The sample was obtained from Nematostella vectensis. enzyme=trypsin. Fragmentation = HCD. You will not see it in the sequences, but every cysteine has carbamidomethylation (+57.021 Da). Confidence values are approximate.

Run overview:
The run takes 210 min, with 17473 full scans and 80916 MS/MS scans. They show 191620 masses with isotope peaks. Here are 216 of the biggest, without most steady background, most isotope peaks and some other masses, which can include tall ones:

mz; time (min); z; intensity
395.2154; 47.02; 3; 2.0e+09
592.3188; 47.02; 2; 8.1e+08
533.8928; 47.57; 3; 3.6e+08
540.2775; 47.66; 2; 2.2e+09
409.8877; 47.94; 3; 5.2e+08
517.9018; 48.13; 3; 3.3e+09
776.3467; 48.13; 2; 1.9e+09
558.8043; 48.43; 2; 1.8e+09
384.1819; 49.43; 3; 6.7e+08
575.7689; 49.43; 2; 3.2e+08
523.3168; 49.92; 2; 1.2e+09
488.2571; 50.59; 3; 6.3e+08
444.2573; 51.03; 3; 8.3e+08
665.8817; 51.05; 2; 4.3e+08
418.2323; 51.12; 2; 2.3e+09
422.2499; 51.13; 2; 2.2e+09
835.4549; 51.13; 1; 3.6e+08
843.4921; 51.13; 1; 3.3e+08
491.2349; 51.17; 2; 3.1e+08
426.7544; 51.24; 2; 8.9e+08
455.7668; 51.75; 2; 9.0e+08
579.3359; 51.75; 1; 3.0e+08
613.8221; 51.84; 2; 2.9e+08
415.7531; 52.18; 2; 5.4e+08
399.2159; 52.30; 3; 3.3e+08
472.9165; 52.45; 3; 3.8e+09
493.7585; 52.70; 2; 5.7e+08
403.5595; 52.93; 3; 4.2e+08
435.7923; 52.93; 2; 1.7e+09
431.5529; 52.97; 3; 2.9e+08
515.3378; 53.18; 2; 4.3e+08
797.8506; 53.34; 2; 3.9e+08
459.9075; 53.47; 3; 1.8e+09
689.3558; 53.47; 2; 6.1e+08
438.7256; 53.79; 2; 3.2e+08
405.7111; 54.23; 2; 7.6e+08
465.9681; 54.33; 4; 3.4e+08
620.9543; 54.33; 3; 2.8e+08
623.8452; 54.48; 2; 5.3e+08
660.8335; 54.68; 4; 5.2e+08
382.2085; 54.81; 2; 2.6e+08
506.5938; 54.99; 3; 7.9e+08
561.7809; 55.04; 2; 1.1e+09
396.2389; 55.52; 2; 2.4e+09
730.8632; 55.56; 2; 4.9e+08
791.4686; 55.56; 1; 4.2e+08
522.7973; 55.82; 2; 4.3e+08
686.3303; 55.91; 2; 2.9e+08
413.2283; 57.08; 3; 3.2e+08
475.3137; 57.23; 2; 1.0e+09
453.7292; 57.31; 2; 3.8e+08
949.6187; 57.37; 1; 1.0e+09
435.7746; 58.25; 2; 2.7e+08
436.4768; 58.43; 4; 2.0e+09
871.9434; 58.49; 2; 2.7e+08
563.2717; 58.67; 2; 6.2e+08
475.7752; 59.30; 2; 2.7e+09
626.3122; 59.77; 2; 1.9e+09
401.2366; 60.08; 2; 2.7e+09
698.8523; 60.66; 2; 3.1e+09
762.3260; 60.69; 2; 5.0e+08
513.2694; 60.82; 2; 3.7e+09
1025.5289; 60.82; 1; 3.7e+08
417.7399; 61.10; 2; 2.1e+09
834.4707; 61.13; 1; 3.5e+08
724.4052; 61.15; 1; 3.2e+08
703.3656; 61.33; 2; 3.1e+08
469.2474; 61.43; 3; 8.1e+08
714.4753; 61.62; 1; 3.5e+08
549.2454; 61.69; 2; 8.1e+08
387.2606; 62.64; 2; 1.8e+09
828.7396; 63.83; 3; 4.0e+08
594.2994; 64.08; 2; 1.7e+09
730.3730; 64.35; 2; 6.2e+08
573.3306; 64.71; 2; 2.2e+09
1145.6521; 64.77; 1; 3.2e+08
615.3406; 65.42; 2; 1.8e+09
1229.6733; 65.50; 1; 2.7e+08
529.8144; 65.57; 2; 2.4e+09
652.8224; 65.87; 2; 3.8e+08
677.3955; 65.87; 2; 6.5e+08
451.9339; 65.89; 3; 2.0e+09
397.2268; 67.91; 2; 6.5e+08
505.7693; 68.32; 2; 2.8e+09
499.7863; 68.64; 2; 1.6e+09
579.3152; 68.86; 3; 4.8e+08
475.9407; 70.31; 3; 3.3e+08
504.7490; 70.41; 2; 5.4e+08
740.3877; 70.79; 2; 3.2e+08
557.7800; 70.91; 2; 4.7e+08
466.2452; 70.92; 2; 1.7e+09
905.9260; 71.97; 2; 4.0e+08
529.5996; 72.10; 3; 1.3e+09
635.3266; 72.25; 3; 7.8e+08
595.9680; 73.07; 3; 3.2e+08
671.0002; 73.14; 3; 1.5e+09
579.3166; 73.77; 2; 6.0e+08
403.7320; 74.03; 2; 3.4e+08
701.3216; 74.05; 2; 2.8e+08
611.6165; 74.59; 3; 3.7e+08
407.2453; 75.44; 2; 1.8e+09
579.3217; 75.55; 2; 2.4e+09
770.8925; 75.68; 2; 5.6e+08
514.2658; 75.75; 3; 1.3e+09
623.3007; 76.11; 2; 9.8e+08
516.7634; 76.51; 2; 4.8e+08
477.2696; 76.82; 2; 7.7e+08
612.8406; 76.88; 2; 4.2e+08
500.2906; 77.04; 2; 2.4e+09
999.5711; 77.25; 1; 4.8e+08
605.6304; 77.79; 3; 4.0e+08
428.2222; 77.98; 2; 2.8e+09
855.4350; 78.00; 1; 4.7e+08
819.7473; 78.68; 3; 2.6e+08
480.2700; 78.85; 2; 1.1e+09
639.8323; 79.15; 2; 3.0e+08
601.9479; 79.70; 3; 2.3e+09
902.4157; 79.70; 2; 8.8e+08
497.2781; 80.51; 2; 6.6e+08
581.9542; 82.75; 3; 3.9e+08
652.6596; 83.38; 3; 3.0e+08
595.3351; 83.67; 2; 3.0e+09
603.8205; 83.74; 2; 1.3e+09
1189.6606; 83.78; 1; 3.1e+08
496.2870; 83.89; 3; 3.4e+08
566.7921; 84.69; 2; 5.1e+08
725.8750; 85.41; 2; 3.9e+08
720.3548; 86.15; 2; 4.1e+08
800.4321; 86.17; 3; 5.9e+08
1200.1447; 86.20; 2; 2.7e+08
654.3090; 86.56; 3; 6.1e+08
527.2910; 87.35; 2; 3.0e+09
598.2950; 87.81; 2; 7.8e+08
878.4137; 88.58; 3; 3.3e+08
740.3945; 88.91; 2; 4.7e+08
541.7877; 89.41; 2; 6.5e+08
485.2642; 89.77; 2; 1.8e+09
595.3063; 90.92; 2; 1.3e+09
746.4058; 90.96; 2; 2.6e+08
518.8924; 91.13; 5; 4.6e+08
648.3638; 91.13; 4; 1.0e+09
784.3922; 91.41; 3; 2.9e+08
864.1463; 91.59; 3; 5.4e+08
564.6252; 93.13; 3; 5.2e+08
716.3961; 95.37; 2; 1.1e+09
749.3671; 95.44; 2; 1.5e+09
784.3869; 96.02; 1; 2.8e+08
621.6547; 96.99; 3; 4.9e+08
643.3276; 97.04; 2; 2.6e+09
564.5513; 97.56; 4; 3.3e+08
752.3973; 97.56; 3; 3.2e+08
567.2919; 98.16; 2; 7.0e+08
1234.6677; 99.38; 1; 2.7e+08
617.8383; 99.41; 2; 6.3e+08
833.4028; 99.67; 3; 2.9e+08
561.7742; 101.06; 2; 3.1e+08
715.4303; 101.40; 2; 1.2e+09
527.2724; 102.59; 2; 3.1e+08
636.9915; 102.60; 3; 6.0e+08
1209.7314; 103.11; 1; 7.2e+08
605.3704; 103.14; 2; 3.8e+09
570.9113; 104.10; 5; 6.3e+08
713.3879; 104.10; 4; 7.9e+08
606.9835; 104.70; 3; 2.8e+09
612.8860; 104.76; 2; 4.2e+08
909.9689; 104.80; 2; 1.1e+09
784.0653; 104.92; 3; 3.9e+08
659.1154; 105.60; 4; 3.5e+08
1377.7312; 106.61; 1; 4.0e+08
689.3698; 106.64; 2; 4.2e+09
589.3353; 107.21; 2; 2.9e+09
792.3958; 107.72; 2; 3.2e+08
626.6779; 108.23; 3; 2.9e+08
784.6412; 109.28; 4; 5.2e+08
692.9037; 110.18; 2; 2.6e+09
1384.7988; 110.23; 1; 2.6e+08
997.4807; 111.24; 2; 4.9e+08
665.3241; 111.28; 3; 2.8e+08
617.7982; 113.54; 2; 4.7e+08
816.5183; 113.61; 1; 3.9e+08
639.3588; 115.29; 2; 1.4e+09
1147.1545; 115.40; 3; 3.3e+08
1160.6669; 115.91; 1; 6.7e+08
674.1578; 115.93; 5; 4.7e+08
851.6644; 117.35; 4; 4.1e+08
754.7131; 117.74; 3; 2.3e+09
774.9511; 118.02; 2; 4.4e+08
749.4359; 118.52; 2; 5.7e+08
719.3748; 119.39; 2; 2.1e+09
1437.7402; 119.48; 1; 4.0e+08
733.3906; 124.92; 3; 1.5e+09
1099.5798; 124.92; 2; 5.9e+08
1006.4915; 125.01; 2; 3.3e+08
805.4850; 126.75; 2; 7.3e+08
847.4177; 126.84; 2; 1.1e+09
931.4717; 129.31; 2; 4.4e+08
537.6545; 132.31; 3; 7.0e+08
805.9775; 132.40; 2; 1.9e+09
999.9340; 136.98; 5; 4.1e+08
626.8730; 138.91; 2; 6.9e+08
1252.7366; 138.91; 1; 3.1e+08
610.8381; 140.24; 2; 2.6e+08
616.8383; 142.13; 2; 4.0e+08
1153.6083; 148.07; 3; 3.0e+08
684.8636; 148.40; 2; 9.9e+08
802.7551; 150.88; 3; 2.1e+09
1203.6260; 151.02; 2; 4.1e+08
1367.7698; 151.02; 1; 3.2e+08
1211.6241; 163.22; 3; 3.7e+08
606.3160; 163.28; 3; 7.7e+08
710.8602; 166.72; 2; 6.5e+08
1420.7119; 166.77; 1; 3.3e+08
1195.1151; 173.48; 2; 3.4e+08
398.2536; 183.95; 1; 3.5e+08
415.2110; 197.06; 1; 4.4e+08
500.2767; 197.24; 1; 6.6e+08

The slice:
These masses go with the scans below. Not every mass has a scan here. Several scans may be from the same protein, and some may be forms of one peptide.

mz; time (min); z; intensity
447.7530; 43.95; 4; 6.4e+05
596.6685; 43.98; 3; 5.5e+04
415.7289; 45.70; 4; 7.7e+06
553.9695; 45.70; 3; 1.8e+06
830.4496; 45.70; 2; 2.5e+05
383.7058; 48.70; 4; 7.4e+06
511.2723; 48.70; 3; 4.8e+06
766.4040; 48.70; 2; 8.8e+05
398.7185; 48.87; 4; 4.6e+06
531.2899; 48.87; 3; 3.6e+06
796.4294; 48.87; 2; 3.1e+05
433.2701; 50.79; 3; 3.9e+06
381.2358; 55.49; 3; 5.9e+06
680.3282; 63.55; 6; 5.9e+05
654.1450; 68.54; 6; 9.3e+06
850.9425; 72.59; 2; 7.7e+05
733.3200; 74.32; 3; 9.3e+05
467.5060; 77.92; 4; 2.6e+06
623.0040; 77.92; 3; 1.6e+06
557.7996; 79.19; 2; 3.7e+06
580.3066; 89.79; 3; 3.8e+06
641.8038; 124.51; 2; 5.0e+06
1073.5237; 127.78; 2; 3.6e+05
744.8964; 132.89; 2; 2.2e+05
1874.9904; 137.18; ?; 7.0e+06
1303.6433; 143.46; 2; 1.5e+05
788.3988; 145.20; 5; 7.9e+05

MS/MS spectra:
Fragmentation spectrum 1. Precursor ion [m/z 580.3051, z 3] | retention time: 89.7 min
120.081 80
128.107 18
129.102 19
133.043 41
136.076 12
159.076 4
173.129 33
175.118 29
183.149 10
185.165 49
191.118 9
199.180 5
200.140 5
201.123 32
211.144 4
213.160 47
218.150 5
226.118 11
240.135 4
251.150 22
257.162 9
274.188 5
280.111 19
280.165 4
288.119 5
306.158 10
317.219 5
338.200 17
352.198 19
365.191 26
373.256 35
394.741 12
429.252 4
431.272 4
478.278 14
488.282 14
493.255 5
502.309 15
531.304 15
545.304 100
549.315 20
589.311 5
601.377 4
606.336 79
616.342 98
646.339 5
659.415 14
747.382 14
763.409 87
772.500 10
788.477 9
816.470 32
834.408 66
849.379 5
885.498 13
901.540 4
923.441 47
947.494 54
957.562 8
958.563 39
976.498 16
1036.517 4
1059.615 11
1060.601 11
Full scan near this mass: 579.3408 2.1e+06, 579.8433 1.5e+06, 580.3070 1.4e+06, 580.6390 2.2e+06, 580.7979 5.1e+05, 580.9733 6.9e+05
Fragment assignments: 175.12 is y1+ +R | 274.19 is y2+ +V | 373.26 is y3+ +V | 488.28 is y4+ +D | 545.30 is y5+ +G | 616.34 is y6+ +A | 763.41 is y7+ +F | 923.44 is y8+ +C | 1036.52 is y9+ +L | 251.15 is b2+ +LH | 365.19 is b3+ +N | 478.28 is b4+ +I | 549.32 is b5+ +A | 606.34 is b6+ +G | 352.20 is b7++ +P | 816.47 is b8+ +L | 976.50 is b9+ +C | 257.16 is y2-NH3+ | 531.30 is b5-H2O+ | 589.31 is b6-NH3+ | 788.48 is a8+ | 183.15 is int. PL-CO | 211.14 is int. PL | 226.12 is int. AGP | 120.08 is F immonium | 133.04 is C(cam) immonium
Top candidate: LHNIAGPLCFAGDVVR
Confidence in the match: 0.99
Source protein: Orn/DAP/Arg decarboxylase 2 N-terminal domain-containing protein (NEMVEDRAFT_v1g237274, A7SHW6)

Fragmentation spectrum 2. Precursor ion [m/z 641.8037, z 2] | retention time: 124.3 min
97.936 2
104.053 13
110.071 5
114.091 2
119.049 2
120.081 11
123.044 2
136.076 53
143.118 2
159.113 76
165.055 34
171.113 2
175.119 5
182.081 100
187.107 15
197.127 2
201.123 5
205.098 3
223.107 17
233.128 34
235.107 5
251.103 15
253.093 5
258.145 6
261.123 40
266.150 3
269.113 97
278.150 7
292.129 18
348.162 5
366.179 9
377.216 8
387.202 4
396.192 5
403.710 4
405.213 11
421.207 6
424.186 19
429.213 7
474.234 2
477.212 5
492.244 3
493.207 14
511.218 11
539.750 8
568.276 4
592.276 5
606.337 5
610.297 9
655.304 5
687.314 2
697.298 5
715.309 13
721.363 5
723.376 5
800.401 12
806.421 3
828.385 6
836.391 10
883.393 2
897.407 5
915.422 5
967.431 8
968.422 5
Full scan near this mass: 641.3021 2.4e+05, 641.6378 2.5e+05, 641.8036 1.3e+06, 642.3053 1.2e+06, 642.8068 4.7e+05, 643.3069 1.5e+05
Fragment assignments: no assignments
Top candidate: no peptide assigned

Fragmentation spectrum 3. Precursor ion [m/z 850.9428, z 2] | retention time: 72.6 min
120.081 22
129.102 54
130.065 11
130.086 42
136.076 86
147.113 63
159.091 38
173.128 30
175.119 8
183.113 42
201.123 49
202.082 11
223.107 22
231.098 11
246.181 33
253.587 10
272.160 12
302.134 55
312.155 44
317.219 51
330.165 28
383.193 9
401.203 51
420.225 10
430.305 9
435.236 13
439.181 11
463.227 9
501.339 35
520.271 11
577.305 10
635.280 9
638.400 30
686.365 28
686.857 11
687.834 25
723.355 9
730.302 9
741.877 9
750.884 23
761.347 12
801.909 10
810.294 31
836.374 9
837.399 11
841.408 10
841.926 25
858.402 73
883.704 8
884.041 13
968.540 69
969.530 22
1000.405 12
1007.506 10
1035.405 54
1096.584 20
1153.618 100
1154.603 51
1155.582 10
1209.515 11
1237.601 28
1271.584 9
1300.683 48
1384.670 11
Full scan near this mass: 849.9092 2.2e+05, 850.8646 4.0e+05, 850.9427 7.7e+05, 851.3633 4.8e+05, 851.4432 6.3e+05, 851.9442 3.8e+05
Fragment assignments: 147.11 is y1+ +K | 246.18 is y2+ +V | 317.22 is y3+ +A | 430.31 is y4+ +I | 501.34 is y5+ +A | 638.40 is y6+ +H | 968.54 is y9+ +GCL | 1096.58 is y10+ +Q | 1153.62 is y11+ +G | 577.31 is y11++ | 1300.68 is y12+ +F | 686.37 is y13++ +A | 750.88 is y14++ +E | 201.12 is b2+ +VT | 330.17 is b3+ +E | 401.20 is b4+ +A | 1271.58 is b12+ | 1384.67 is b13+ +I | 129.10 is y1-H2O+ | 130.09 is y1-NH3+ | 741.88 is y14-H2O++ | 183.11 is b2-H2O+ | 312.16 is b3-H2O+ | 383.19 is b4-H2O+ | 173.13 is a2+ | 231.10 is int. TE | 302.13 is int. TEA | 120.08 is F immonium
Top candidate: VTEAFGQGCLHAIAVK
Confidence in the match: 0.99
Source protein: Orn/DAP/Arg decarboxylase 2 N-terminal domain-containing protein (NEMVEDRAFT_v1g237274, A7SHW6)

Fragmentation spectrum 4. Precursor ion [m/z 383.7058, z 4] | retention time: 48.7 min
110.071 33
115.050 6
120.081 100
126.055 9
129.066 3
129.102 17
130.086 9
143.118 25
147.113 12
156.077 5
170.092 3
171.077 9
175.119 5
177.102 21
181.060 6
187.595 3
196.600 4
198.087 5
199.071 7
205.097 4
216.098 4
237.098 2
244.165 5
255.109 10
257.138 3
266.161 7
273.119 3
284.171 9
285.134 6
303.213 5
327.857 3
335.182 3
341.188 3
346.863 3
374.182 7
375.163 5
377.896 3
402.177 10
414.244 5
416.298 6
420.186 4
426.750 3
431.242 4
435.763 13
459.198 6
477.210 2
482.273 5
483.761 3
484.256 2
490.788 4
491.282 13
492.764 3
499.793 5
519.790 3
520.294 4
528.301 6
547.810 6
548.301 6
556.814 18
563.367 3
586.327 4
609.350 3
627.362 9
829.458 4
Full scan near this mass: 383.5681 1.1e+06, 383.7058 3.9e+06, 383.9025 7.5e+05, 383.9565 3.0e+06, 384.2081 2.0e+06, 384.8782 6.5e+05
Fragment assignments: 147.11 is y1+ +K | 284.17 is y2+ +H | 431.24 is y3+ +F | 627.36 is y5+ +PV | 435.76 is y7++ +TK[Methyl] | 499.79 is y8++ +Q | 528.30 is y9++ +G | 556.81 is y10++ +G | 216.10 is b2+ +QS | 273.12 is b3+ +G | 420.19 is b4+ +F | 477.21 is b5+ +G | 129.10 is y1-H2O+ | 130.09 is y1-NH3+ | 266.16 is y2-H2O+ | 490.79 is y8-H2O++ | 491.28 is y8-NH3++ | 519.79 is y9-NH3++ | 547.81 is y10-H2O++ | 548.30 is y10-NH3++ | 198.09 is b2-H2O+ | 199.07 is b2-NH3+ | 255.11 is b3-H2O+ | 402.18 is b4-H2O+ | 459.20 is b5-H2O+ | 115.05 is int. GG | 177.10 is int. GF-CO | 205.10 is int. GF | 244.17 is int. TK[Methyl] | 257.14 is int. FH-CO | 285.13 is int. FH | 110.07 is H immonium | 120.08 is F immonium | 520.29 is y9-NH3++ iso1
Top candidate: QSGFGGQTK[Methyl]PVFHK
Confidence in the match: 0.90
Source protein: 60S ribosomal protein L44 (NEMVEDRAFT_v1g188356, A7SD22)

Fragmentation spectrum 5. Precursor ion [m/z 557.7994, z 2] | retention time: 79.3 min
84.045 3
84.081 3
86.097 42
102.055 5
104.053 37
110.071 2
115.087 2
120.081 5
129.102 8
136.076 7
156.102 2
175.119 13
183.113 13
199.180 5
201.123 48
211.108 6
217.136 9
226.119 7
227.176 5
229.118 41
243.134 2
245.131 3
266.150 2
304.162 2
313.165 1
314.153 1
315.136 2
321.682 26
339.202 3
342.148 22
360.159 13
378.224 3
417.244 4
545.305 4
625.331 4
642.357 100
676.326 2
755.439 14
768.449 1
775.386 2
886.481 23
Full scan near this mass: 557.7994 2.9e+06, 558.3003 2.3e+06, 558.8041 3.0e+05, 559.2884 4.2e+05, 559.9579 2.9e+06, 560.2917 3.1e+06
Fragment assignments: 175.12 is y1+ +R | 304.16 is y2+ +E | 417.24 is y3+ +I | 545.31 is y4+ +Q | 642.36 is y5+ +P | 321.68 is y5++ | 755.44 is y6+ +L | 378.22 is y6++ | 886.48 is y7+ +M | 229.12 is b2+ +EV | 360.16 is b3+ +M | 625.33 is y5-NH3+ | 313.17 is y5-NH3++ | 211.11 is b2-H2O+ | 342.15 is b3-H2O+ | 102.06 is a1+ | 201.12 is a2+ | 217.14 is int. ML-CO | 226.12 is int. PQ | 243.13 is int. IE | 245.13 is int. ML | 339.20 is int. LPQ | 84.05 is E-H2O immonium | 86.10 is L/I immonium | 104.05 is M immonium
Top candidate: EVMLPQIER
Confidence in the match: 0.99
Source protein: Orn/DAP/Arg decarboxylase 2 N-terminal domain-containing protein (NEMVEDRAFT_v1g237274, A7SHW6)

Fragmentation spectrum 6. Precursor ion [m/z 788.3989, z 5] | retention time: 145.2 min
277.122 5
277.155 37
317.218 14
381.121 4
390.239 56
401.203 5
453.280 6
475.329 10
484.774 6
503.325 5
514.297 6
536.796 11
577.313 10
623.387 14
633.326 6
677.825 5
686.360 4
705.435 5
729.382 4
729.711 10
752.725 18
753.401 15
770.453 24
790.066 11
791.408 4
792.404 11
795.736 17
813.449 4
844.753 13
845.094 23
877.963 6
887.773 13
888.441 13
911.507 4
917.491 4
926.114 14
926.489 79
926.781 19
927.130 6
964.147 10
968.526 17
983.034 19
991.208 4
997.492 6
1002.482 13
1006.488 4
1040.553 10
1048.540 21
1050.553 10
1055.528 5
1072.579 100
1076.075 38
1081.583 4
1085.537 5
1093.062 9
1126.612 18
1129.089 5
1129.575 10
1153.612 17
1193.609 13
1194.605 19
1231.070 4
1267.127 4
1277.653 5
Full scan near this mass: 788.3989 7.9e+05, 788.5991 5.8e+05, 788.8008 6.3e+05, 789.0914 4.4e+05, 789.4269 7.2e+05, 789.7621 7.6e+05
Fragment assignments: 317.22 is y3+ +AVK | 911.51 is y8+ | 968.53 is y9+ +G | 484.77 is y9++ | 1153.61 is y11+ +GQ | 577.31 is y11++ | 686.36 is y13++ +AF | 1093.06 is y20++ | 752.73 is y21+++ +A | 795.74 is y22+++ +E | 844.75 is y23+++ +F | 887.77 is y24+++ +E | 926.11 is y25+++ +D | 453.28 is b4+ | 623.39 is b6+ +GL | 770.45 is b7+ +F | 1048.54 is b9+ +YD | 792.40 is y15-H2O++ | 401.20 is int. VTEA | 845.09 is y23+++ iso1
Top candidate: KQPVGLFYDLDEFEANVDRVTEAFGQGCLHAIAVK via the M+1 peak
Confidence in the match: 0.80
Close rivals: KQPVGLFYDLDEFEAN[Deamidated]VDRVTEAFGQGCLHAIAVK (0.10)
Source protein: Orn/DAP/Arg decarboxylase 2 N-terminal domain-containing protein (NEMVEDRAFT_v1g237274, A7SHW6)

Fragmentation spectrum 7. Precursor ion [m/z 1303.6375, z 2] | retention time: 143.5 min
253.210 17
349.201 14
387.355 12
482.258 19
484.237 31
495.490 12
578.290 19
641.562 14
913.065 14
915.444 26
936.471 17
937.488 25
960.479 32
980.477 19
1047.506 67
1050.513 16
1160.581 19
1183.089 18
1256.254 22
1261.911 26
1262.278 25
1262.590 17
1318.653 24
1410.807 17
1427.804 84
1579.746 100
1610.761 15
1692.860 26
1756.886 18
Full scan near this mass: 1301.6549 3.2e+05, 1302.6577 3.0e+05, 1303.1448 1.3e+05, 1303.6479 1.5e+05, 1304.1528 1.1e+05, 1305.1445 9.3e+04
Fragment assignments: 578.29 is y5+ | 960.48 is y9+ | 1047.51 is y10+ +S | 1160.58 is y11+ +I | 1318.65 is y13+ +SA | 1579.75 is y16+ +GGF | 1692.86 is y17+ +L | 484.24 is int. PATVD
Top candidate: EIPATVDGMLGGFSAISPADVWGSTK
Confidence in the match: 0.90
Source protein: Alpha N-terminal protein methyltransferase 1 (NEMVEDRAFT_v1g131345, A7STP3)

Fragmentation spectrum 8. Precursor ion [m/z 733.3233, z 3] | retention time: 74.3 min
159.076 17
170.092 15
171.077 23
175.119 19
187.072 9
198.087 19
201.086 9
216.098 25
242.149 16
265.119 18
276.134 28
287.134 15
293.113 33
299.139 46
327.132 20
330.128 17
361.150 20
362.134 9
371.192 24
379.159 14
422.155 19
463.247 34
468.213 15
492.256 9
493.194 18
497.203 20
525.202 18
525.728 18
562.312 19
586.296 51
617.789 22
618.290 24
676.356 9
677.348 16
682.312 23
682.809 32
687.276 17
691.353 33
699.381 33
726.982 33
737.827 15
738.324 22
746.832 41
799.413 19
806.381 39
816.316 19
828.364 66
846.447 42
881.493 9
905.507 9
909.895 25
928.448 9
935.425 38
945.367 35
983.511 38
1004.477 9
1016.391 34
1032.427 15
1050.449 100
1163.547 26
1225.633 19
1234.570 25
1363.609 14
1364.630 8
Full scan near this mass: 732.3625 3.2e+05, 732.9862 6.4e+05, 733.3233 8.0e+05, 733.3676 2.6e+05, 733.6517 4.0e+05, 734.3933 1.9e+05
Fragment assignments: 463.25 is y3+ +CRK | 562.31 is y4+ +V | 691.35 is y5+ +E | 806.38 is y6+ +D | 935.43 is y7+ +E | 468.21 is y7++ | 1050.45 is y8+ +D | 525.73 is y8++ | 1234.57 is y10+ +AI | 617.79 is y10++ | 1363.61 is y11+ +E | 682.31 is y11++ | 746.83 is y12++ +E | 828.36 is y13++ +Y | 909.90 is y14++ +Y | 216.10 is b2+ +QS | 379.16 is b3+ +Y | 737.83 is y12-H2O++ | 738.32 is y12-NH3++ | 198.09 is b2-H2O+ | 361.15 is b3-H2O+ | 362.13 is b3-NH3+ | 525.20 is b4-NH3+ | 687.28 is b5-H2O+ | 816.32 is b6-H2O+ | 945.37 is b7-H2O+ | 1016.39 is b8-H2O+ | 726.98 is p-H2O+++ | 201.09 is int. EA | 265.12 is int. YE-CO | 293.11 is int. YE | 299.14 is int. YY-CO | 327.13 is int. YY | 330.13 is int. EEA | 422.16 is int. YEE | 493.19 is int. YEEA | 618.29 is y10++ iso1 | 682.81 is y11++ iso1
Top candidate: QSYYYEEAIDEDEVCRK via the M+1 peak
Confidence in the match: 0.99
Source protein: NADH dehydrogenase [ubiquinone] 1 alpha subcomplex subunit 9, mitochondrial (NEMVEDRAFT_v1g246453, A7SNV3)

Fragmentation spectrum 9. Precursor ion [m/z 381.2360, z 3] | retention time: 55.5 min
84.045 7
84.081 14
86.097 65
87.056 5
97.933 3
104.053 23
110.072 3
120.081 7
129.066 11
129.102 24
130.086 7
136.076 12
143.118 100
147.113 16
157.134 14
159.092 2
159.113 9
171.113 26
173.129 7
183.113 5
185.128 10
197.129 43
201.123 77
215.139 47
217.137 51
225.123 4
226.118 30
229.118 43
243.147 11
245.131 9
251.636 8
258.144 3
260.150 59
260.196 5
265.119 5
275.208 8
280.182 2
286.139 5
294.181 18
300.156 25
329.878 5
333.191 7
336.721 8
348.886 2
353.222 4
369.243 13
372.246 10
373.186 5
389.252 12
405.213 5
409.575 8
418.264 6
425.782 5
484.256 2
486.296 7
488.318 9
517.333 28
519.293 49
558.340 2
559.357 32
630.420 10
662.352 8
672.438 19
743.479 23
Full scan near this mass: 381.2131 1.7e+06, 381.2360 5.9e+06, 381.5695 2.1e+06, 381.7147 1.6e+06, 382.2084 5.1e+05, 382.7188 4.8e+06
Fragment assignments: 147.11 is y1+ +K | 275.21 is y2+ +K | 389.25 is y3+ +N | 488.32 is y4+ +V | 559.36 is y5+ +A | 280.18 is y5++ | 672.44 is y6+ +L | 336.72 is y6++ | 743.48 is y7+ +A | 372.25 is y7++ | 486.30 is y9++ +DL | 171.11 is b2+ +AV | 286.14 is b3+ +D | 129.10 is y1-H2O+ | 130.09 is y1-NH3+ | 143.12 is a2+ | 258.14 is a3+ | 300.16 is int. DLA | 84.08 is K-NH3 immonium | 86.10 is L/I immonium | 87.06 is N immonium
Top candidate: AVDLALAVNKK
Confidence in the match: 0.99
Source protein: Orn/DAP/Arg decarboxylase 2 N-terminal domain-containing protein (NEMVEDRAFT_v1g237274, A7SHW6)

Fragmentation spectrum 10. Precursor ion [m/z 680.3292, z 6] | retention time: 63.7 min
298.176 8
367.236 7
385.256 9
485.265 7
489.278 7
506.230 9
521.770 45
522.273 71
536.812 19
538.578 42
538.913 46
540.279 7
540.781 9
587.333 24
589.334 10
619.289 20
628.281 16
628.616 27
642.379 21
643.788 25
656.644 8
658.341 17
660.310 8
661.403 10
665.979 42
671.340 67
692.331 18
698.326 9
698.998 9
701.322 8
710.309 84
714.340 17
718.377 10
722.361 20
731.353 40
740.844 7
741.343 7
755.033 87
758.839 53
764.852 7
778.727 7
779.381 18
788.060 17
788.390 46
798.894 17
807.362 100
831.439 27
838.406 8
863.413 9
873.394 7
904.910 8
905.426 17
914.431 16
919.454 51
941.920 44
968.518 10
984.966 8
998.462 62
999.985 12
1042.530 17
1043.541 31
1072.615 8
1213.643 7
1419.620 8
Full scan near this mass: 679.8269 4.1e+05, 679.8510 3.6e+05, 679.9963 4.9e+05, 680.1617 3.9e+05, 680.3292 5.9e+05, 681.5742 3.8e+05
Fragment assignments: 701.32 is y6+ | 1419.62 is y12+ | 710.31 is y12++ | 758.84 is y13++ +P | 506.23 is y13+++ | 807.36 is y14++ +P | 538.58 is y14+++ | 873.39 is b15++ | 941.92 is b16++ +H | 628.28 is b16+++ | 998.46 is b17++ +I | 665.98 is b17+++ | 698.33 is b18+++ +P | 731.35 is b19+++ +V | 755.03 is b20+++ +A | 788.06 is b21+++ +V | 367.24 is int. PVAV | 538.91 is y14+++ iso1 | 628.62 is b16+++ iso1 | 788.39 is b21+++ iso1
Top candidate: RTFLGSNSDYCVHHAHIPVAVVPPPPEHEESQSHKD via the M+3 peak
Confidence in the match: 0.90
Source protein: UspA domain-containing protein (NEMVEDRAFT_v1g244537, A7SDN9)

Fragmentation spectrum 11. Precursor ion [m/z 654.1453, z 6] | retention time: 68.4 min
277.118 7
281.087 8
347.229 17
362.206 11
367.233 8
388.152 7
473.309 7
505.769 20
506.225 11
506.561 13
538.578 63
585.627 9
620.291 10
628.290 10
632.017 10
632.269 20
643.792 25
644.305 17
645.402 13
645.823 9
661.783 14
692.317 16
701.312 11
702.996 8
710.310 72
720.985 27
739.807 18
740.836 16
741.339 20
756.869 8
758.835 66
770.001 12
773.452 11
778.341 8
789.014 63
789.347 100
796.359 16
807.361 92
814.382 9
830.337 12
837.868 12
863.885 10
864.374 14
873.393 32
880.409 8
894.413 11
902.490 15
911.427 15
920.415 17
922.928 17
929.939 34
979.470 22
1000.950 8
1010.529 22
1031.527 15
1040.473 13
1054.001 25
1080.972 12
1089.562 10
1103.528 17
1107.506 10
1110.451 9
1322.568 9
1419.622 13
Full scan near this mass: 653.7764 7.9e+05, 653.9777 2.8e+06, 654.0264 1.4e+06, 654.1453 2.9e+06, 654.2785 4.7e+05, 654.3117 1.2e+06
Fragment assignments: 701.31 is y6+ | 1322.57 is y11+ | 661.78 is y11++ | 1419.62 is y12+ +P | 710.31 is y12++ | 758.84 is y13++ +P | 506.23 is y13+++ | 807.36 is y14++ +P | 538.58 is y14+++ | 362.21 is b3+ +TFL | 920.42 is b16++ | 1054.00 is b19++ +PVA | 703.00 is b19+++ | 1103.53 is b20++ +V | 367.23 is int. PVAV | 506.56 is y13+++ iso1
Top candidate: TFLGSNSDYCVHHAHIPVAVVPPPPEHEESQSHKD via the M+2 peak
Confidence in the match: 0.90
Source protein: UspA domain-containing protein (NEMVEDRAFT_v1g244537, A7SDN9)

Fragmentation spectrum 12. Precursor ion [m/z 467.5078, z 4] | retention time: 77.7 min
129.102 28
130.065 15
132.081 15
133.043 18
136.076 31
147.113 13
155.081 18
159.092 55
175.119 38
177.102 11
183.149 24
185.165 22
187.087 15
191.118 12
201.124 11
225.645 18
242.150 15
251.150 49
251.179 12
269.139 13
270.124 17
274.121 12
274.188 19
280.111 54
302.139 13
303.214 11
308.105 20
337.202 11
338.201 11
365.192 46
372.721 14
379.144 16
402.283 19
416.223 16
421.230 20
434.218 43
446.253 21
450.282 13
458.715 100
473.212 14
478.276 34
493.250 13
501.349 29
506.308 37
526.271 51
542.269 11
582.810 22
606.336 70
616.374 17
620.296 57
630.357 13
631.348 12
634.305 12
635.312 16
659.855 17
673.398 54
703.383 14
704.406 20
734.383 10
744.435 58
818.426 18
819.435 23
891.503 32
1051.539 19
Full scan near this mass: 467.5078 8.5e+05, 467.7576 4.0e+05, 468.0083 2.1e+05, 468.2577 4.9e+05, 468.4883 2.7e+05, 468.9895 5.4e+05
Compared with scan 1, this peptide measures about 128.11 Da heavier. Shared peaks include scan 1's b2+, b3+, b4+ and b6+. Moved by the same mass: that scan's y5+ to 673.40 (y6+ here), y6+ to 744.44 (y7+ here), y7+ to 891.50 (y8+ here), y8+ to 1051.54 (y9+ here).
Fragment assignments: 147.11 is y1+ +K | 303.21 is y2+ +R | 402.28 is y3+ +V | 501.35 is y4+ +V | 251.18 is y4++ | 616.37 is y5+ +D | 673.40 is y6+ +G | 337.20 is y6++ | 744.44 is y7+ +A | 372.72 is y7++ | 891.50 is y8+ +F | 446.25 is y8++ | 1051.54 is y9+ +C | 526.27 is y9++ | 582.81 is y10++ +L | 421.23 is y11+++ +P | 659.86 is y12++ +G | 251.15 is b2+ +LH | 365.19 is b3+ +N | 478.28 is b4+ +I | 606.34 is b6+ +AG | 703.38 is b7+ +P | 129.10 is y1-H2O+ | 450.28 is a4+ | 155.08 is int. GP | 242.15 is int. IAG | 274.12 is int. LC | 280.11 is int. CF-CO | 308.11 is int. CF | 379.14 is int. CFA | 133.04 is C(cam) immonium
Top candidate: LHNIAGPLCFAGDVVRK
Confidence in the match: 0.99
Source protein: Orn/DAP/Arg decarboxylase 2 N-terminal domain-containing protein (NEMVEDRAFT_v1g237274, A7SHW6)

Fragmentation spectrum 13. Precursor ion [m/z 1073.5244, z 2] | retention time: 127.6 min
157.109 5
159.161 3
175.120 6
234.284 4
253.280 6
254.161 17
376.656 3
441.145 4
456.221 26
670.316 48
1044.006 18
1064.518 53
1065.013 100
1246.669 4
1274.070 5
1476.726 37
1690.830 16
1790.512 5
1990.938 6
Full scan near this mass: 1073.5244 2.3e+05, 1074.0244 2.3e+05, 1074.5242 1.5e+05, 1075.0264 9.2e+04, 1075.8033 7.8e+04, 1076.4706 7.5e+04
Fragment assignments: no assignments
Top candidate: unidentified

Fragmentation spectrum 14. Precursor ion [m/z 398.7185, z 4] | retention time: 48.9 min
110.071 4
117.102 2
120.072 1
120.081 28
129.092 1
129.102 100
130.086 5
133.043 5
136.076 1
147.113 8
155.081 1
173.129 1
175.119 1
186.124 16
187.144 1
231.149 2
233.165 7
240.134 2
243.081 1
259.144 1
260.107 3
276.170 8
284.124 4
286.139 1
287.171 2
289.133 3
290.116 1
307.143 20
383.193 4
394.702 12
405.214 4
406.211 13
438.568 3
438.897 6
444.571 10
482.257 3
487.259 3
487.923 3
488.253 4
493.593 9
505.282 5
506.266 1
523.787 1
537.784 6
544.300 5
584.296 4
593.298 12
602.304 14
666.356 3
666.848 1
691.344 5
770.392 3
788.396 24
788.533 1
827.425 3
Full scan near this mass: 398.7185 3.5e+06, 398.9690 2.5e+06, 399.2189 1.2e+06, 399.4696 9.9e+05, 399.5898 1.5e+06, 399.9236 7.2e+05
Fragment assignments: 147.11 is y1+ +K | 307.14 is y2+ +C | 406.21 is y3+ +V | 505.28 is y4+ +V | 691.34 is y6+ +GE | 788.40 is y7+ +P | 394.70 is y7++ | 487.26 is y9++ +GK | 537.78 is y10++ +T | 602.30 is y11++ +E | 666.36 is y12++ +K | 444.57 is y12+++ | 493.59 is y13+++ +F | 129.10 is y1-H2O+ | 130.09 is y1-NH3+ | 289.13 is y2-H2O+ | 290.12 is y2-NH3+ | 488.25 is y4-NH3+ | 770.39 is y7-H2O+ | 593.30 is y11-H2O++ | 186.12 is b3-H2O++ | 233.17 is a2+ | 155.08 is int. PG | 260.11 is int. VC | 276.17 is int. FK | 284.12 is int. PGE | 286.14 is int. GEV | 287.17 is int. TGK | 383.19 is int. PGEV | 405.21 is int. FKE | 482.26 is int. PGEVV | 120.08 is F immonium | 133.04 is C(cam) immonium
Top candidate: LFKETGKPGEVVCK
Confidence in the match: 0.99
Source protein: UspA domain-containing protein (NEMVEDRAFT_v1g244537, A7SDN9)

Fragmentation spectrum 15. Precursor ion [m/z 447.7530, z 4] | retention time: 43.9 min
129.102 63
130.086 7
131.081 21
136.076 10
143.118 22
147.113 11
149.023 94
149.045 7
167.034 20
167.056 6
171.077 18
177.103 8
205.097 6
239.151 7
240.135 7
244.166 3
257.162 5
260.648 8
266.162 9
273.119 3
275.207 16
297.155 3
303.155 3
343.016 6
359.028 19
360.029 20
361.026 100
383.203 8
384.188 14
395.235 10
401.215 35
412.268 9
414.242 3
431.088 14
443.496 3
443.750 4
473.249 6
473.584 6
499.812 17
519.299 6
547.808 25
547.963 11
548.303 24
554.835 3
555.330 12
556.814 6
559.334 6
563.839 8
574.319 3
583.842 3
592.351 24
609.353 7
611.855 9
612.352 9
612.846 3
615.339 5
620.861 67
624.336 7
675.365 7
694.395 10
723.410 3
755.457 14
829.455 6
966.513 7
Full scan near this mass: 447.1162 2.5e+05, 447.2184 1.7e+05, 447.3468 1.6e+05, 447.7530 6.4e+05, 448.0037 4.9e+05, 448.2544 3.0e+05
Fragment assignments: 147.11 is y1+ +K | 275.21 is y2+ +K | 412.27 is y3+ +H | 559.33 is y4+ +F | 755.46 is y6+ +PV | 499.81 is y8++ +TK[Methyl] | 563.84 is y9++ +Q | 592.35 is y10++ +G | 395.24 is y10+++ | 620.86 is y11++ +G | 414.24 is y11+++ | 694.40 is y12++ +F | 257.16 is b2+ +KQ | 401.22 is b4+ +SG | 303.16 is b6++ +FG | 615.34 is b12++ | 547.96 is b15+++ +FHK | 129.10 is y1-H2O+ | 130.09 is y1-NH3+ | 554.84 is y9-H2O++ | 555.33 is y9-NH3++ | 583.84 is y10-NH3++ | 611.86 is y11-H2O++ | 612.35 is y11-NH3++ | 239.15 is b2-H2O+ | 240.14 is b2-NH3+ | 383.20 is b4-H2O+ | 384.19 is b4-NH3+ | 443.50 is p-NH3++++ | 273.12 is int. QSG | 609.35 is int. PVFHK | 443.75 is p-NH3++++ iso1
Top candidate: KQSGFGGQTK[Methyl]PVFHKK
Confidence in the match: 0.85
Close rivals: anything else (0.15)
Source protein: 60S ribosomal protein L44 (NEMVEDRAFT_v1g188356, A7SD22)

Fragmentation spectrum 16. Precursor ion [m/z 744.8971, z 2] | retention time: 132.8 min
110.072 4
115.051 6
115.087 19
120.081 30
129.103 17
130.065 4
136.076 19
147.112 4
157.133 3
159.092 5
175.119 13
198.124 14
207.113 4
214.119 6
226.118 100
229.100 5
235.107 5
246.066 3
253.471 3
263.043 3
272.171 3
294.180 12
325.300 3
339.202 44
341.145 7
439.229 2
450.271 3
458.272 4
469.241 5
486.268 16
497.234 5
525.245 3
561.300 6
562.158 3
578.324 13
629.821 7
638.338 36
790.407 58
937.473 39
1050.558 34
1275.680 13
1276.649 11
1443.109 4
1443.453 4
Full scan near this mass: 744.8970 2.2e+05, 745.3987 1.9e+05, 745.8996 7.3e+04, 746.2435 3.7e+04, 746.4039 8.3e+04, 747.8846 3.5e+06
Fragment assignments: 147.11 is y1+ +K | 294.18 is y2+ +F | 450.27 is y4+ +GV | 578.32 is y5+ +Q | 790.41 is y7+ +PD | 937.47 is y8+ +F | 469.24 is y8++ | 1050.56 is y9+ +L | 1275.68 is y11+ +PQ | 638.34 is y11++ | 115.05 is b1+ +[Carbamyl]-A | 214.12 is b2+ +V | 439.23 is b4+ +PQ | 129.10 is y1-H2O+ | 561.30 is y5-NH3+ | 629.82 is y11-NH3++ | 198.12 is int. PQ-CO | 226.12 is int. PQ | 339.20 is int. PQL | 341.15 is int. PDQ | 486.27 is int. PQLF | 497.23 is int. PDQGV | 120.08 is F immonium
Top candidate: [Carbamyl]-AVPQLFPDQGVFK
Confidence in the match: 0.85
Close rivals: anything else (0.15)
Source protein: Orn/DAP/Arg decarboxylase 2 N-terminal domain-containing protein (NEMVEDRAFT_v1g237274, A7SHW6)

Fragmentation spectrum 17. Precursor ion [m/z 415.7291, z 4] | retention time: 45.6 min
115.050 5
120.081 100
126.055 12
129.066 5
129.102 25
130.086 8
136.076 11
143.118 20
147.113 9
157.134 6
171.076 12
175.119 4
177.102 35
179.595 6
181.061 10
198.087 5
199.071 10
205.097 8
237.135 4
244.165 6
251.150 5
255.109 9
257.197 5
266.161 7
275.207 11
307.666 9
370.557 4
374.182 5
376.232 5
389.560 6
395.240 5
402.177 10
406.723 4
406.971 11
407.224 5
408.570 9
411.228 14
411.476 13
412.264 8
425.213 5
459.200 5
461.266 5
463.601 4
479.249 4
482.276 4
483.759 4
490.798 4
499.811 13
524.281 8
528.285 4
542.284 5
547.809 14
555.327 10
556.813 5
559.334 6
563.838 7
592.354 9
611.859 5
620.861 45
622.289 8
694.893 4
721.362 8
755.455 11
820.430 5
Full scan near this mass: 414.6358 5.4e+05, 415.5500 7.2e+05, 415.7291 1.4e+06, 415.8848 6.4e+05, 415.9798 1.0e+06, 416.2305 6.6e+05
Against scan 4, the neutral mass is about 128.09 Da heavier. Recurring here: scan 4's y1+. Moved by the same mass, divided by the ion's charge: that scan's y2+ to 412.26 (y3+ here), y3+ to 559.33 (y4+ here), y5+ to 755.46 (y6+ here), y7++ to 499.81 (y8++ here), y8++ to 563.84 (y9++ here).
Fragment assignments: 147.11 is y1+ +K | 275.21 is y2+ +K | 412.26 is y3+ +H | 559.33 is y4+ +F | 755.46 is y6+ +PV | 499.81 is y8++ +TK[Methyl] | 563.84 is y9++ +Q | 376.23 is y9+++ | 592.35 is y10++ +G | 395.24 is y10+++ | 620.86 is y11++ +G | 482.28 is y13+++ +GF | 129.10 is y1-H2O+ | 130.09 is y1-NH3+ | 257.20 is y2-H2O+ | 490.80 is y8-H2O++ | 555.33 is y9-NH3++ | 611.86 is y11-H2O++ | 198.09 is b2-H2O+ | 199.07 is b2-NH3+ | 255.11 is b3-H2O+ | 402.18 is b4-H2O+ | 459.20 is b5-H2O+ | 542.28 is b11-H2O++ | 411.23 is p-H2O++++ | 411.48 is p-NH3++++ | 115.05 is int. GG | 177.10 is int. GF-CO | 205.10 is int. GF | 244.17 is int. TK[Methyl] | 266.16 is int. HK | 120.08 is F immonium
Top candidate: QSGFGGQTK[Methyl]PVFHKK
Confidence in the match: 0.85
Close rivals: anything else (0.15)
Source protein: 60S ribosomal protein L44 (NEMVEDRAFT_v1g188356, A7SD22)

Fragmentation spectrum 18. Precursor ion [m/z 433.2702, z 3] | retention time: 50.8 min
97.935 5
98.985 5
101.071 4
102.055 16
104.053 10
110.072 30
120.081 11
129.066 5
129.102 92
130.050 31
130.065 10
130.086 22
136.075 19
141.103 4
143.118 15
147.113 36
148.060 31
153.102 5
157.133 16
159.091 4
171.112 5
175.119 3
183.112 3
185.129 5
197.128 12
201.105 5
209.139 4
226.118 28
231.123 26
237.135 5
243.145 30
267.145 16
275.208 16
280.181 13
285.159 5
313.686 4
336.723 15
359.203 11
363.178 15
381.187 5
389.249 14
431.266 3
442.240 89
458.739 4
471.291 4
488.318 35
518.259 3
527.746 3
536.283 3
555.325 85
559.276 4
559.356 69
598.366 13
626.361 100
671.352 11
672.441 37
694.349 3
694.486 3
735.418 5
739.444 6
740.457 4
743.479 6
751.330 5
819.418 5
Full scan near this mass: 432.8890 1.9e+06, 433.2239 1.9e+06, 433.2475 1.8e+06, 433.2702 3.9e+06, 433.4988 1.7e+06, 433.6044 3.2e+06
Against scan 9, the neutral mass is about 156.10 Da heavier. The peaks in common include scan 9's y2+, y3+, y4+, y5+, y5++, y6+, y6++ and y7+. Moved by the same mass: that scan's b3+ to 442.24 (b4+ here).
Fragment assignments: 147.11 is y1+ +K | 275.21 is y2+ +K | 389.25 is y3+ +N | 488.32 is y4+ +V | 559.36 is y5+ +A | 280.18 is y5++ | 672.44 is y6+ +L | 336.72 is y6++ | 743.48 is y7+ +A | 442.24 is b4+ | 555.33 is b5+ +L | 626.36 is b6+ +A | 313.69 is b6++ | 739.44 is b7+ +L | 129.10 is y1-H2O+ | 130.09 is y1-NH3+ | 471.29 is y4-NH3+ | 598.37 is a6+ | 143.12 is int. AV-CO | 157.13 is int. LA-CO | 171.11 is int. AV | 185.13 is int. LA | 243.15 is int. NK
Top candidate: RAVDLALAVNKK
Confidence in the match: 0.99
Source protein: Orn/DAP/Arg decarboxylase 2 N-terminal domain-containing protein (NEMVEDRAFT_v1g237274, A7SHW6)

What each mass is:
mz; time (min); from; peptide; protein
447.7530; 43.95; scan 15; KQSGFGGQTK[Methyl]PVFHKK; 60S ribosomal protein L44 (A7SD22)
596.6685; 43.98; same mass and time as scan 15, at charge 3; KQSGFGGQTK[Methyl]PVFHKK; 60S ribosomal protein L44 (A7SD22)
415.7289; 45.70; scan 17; QSGFGGQTK[Methyl]PVFHKK; 60S ribosomal protein L44 (A7SD22)
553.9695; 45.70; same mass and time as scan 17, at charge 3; QSGFGGQTK[Methyl]PVFHKK; 60S ribosomal protein L44 (A7SD22)
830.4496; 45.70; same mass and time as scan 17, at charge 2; QSGFGGQTK[Methyl]PVFHKK; 60S ribosomal protein L44 (A7SD22)
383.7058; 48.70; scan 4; QSGFGGQTK[Methyl]PVFHK; 60S ribosomal protein L44 (A7SD22)
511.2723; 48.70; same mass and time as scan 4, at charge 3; QSGFGGQTK[Methyl]PVFHK; 60S ribosomal protein L44 (A7SD22)
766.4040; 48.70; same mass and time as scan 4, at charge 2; QSGFGGQTK[Methyl]PVFHK; 60S ribosomal protein L44 (A7SD22)
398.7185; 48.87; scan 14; LFKETGKPGEVVCK; UspA domain-containing protein (A7SDN9)
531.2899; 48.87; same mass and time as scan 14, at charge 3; LFKETGKPGEVVCK; UspA domain-containing protein (A7SDN9)
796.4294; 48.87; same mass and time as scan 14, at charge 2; LFKETGKPGEVVCK; UspA domain-containing protein (A7SDN9)
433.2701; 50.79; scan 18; RAVDLALAVNKK; Orn/DAP/Arg decarboxylase 2 N-terminal domain-containing protein (A7SHW6)
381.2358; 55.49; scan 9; AVDLALAVNKK; Orn/DAP/Arg decarboxylase 2 N-terminal domain-containing protein (A7SHW6)
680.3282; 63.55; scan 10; RTFLGSNSDYCVHHAHIPVAVVPPPPEHEESQSHKD via the M+3 peak; UspA domain-containing protein (A7SDN9)
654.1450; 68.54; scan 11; TFLGSNSDYCVHHAHIPVAVVPPPPEHEESQSHKD via the M+2 peak; UspA domain-containing protein (A7SDN9)
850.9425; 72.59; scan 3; VTEAFGQGCLHAIAVK; Orn/DAP/Arg decarboxylase 2 N-terminal domain-containing protein (A7SHW6)
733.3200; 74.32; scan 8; QSYYYEEAIDEDEVCRK via the M+1 peak; NADH dehydrogenase [ubiquinone] 1 alpha subcomplex subunit 9, mitochondrial (A7SNV3)
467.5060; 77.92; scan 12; LHNIAGPLCFAGDVVRK; Orn/DAP/Arg decarboxylase 2 N-terminal domain-containing protein (A7SHW6)
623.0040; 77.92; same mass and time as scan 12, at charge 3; LHNIAGPLCFAGDVVRK; Orn/DAP/Arg decarboxylase 2 N-terminal domain-containing protein (A7SHW6)
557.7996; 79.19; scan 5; EVMLPQIER; Orn/DAP/Arg decarboxylase 2 N-terminal domain-containing protein (A7SHW6)
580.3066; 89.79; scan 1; LHNIAGPLCFAGDVVR; Orn/DAP/Arg decarboxylase 2 N-terminal domain-containing protein (A7SHW6)
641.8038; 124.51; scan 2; unknown; -
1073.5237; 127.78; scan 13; unknown; -
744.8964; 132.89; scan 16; [Carbamyl]-AVPQLFPDQGVFK; Orn/DAP/Arg decarboxylase 2 N-terminal domain-containing protein (A7SHW6)
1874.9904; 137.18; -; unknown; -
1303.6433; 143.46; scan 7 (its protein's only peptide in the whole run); EIPATVDGMLGGFSAISPADVWGSTK; Alpha N-terminal protein methyltransferase 1 (A7STP3) (rests on one peptide)
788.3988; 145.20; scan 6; KQPVGLFYDLDEFEANVDRVTEAFGQGCLHAIAVK via the M+1 peak (uncertain); Orn/DAP/Arg decarboxylase 2 N-terminal domain-containing protein (A7SHW6)

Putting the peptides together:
- Scans 1, 3, 5, 6, 9, 12, 16 and 18: 8 peptides of Orn/DAP/Arg decarboxylase 2 N-terminal domain-containing protein (NEMVEDRAFT_v1g237274, A7SHW6). These scans cover residues 32-66, 222-233, 271-283 and 359-384 of its 446 residues.
- Scans 4, 15 and 17: 3 peptides of 60S ribosomal protein L44 (NEMVEDRAFT_v1g188356, A7SD22). These scans cover residues 46-61 of its 106 residues.
- Scans 10, 11 and 14: 3 peptides of UspA domain-containing protein (NEMVEDRAFT_v1g244537, A7SDN9). These scans cover residues 107-120 and 142-177 of its 177 residues.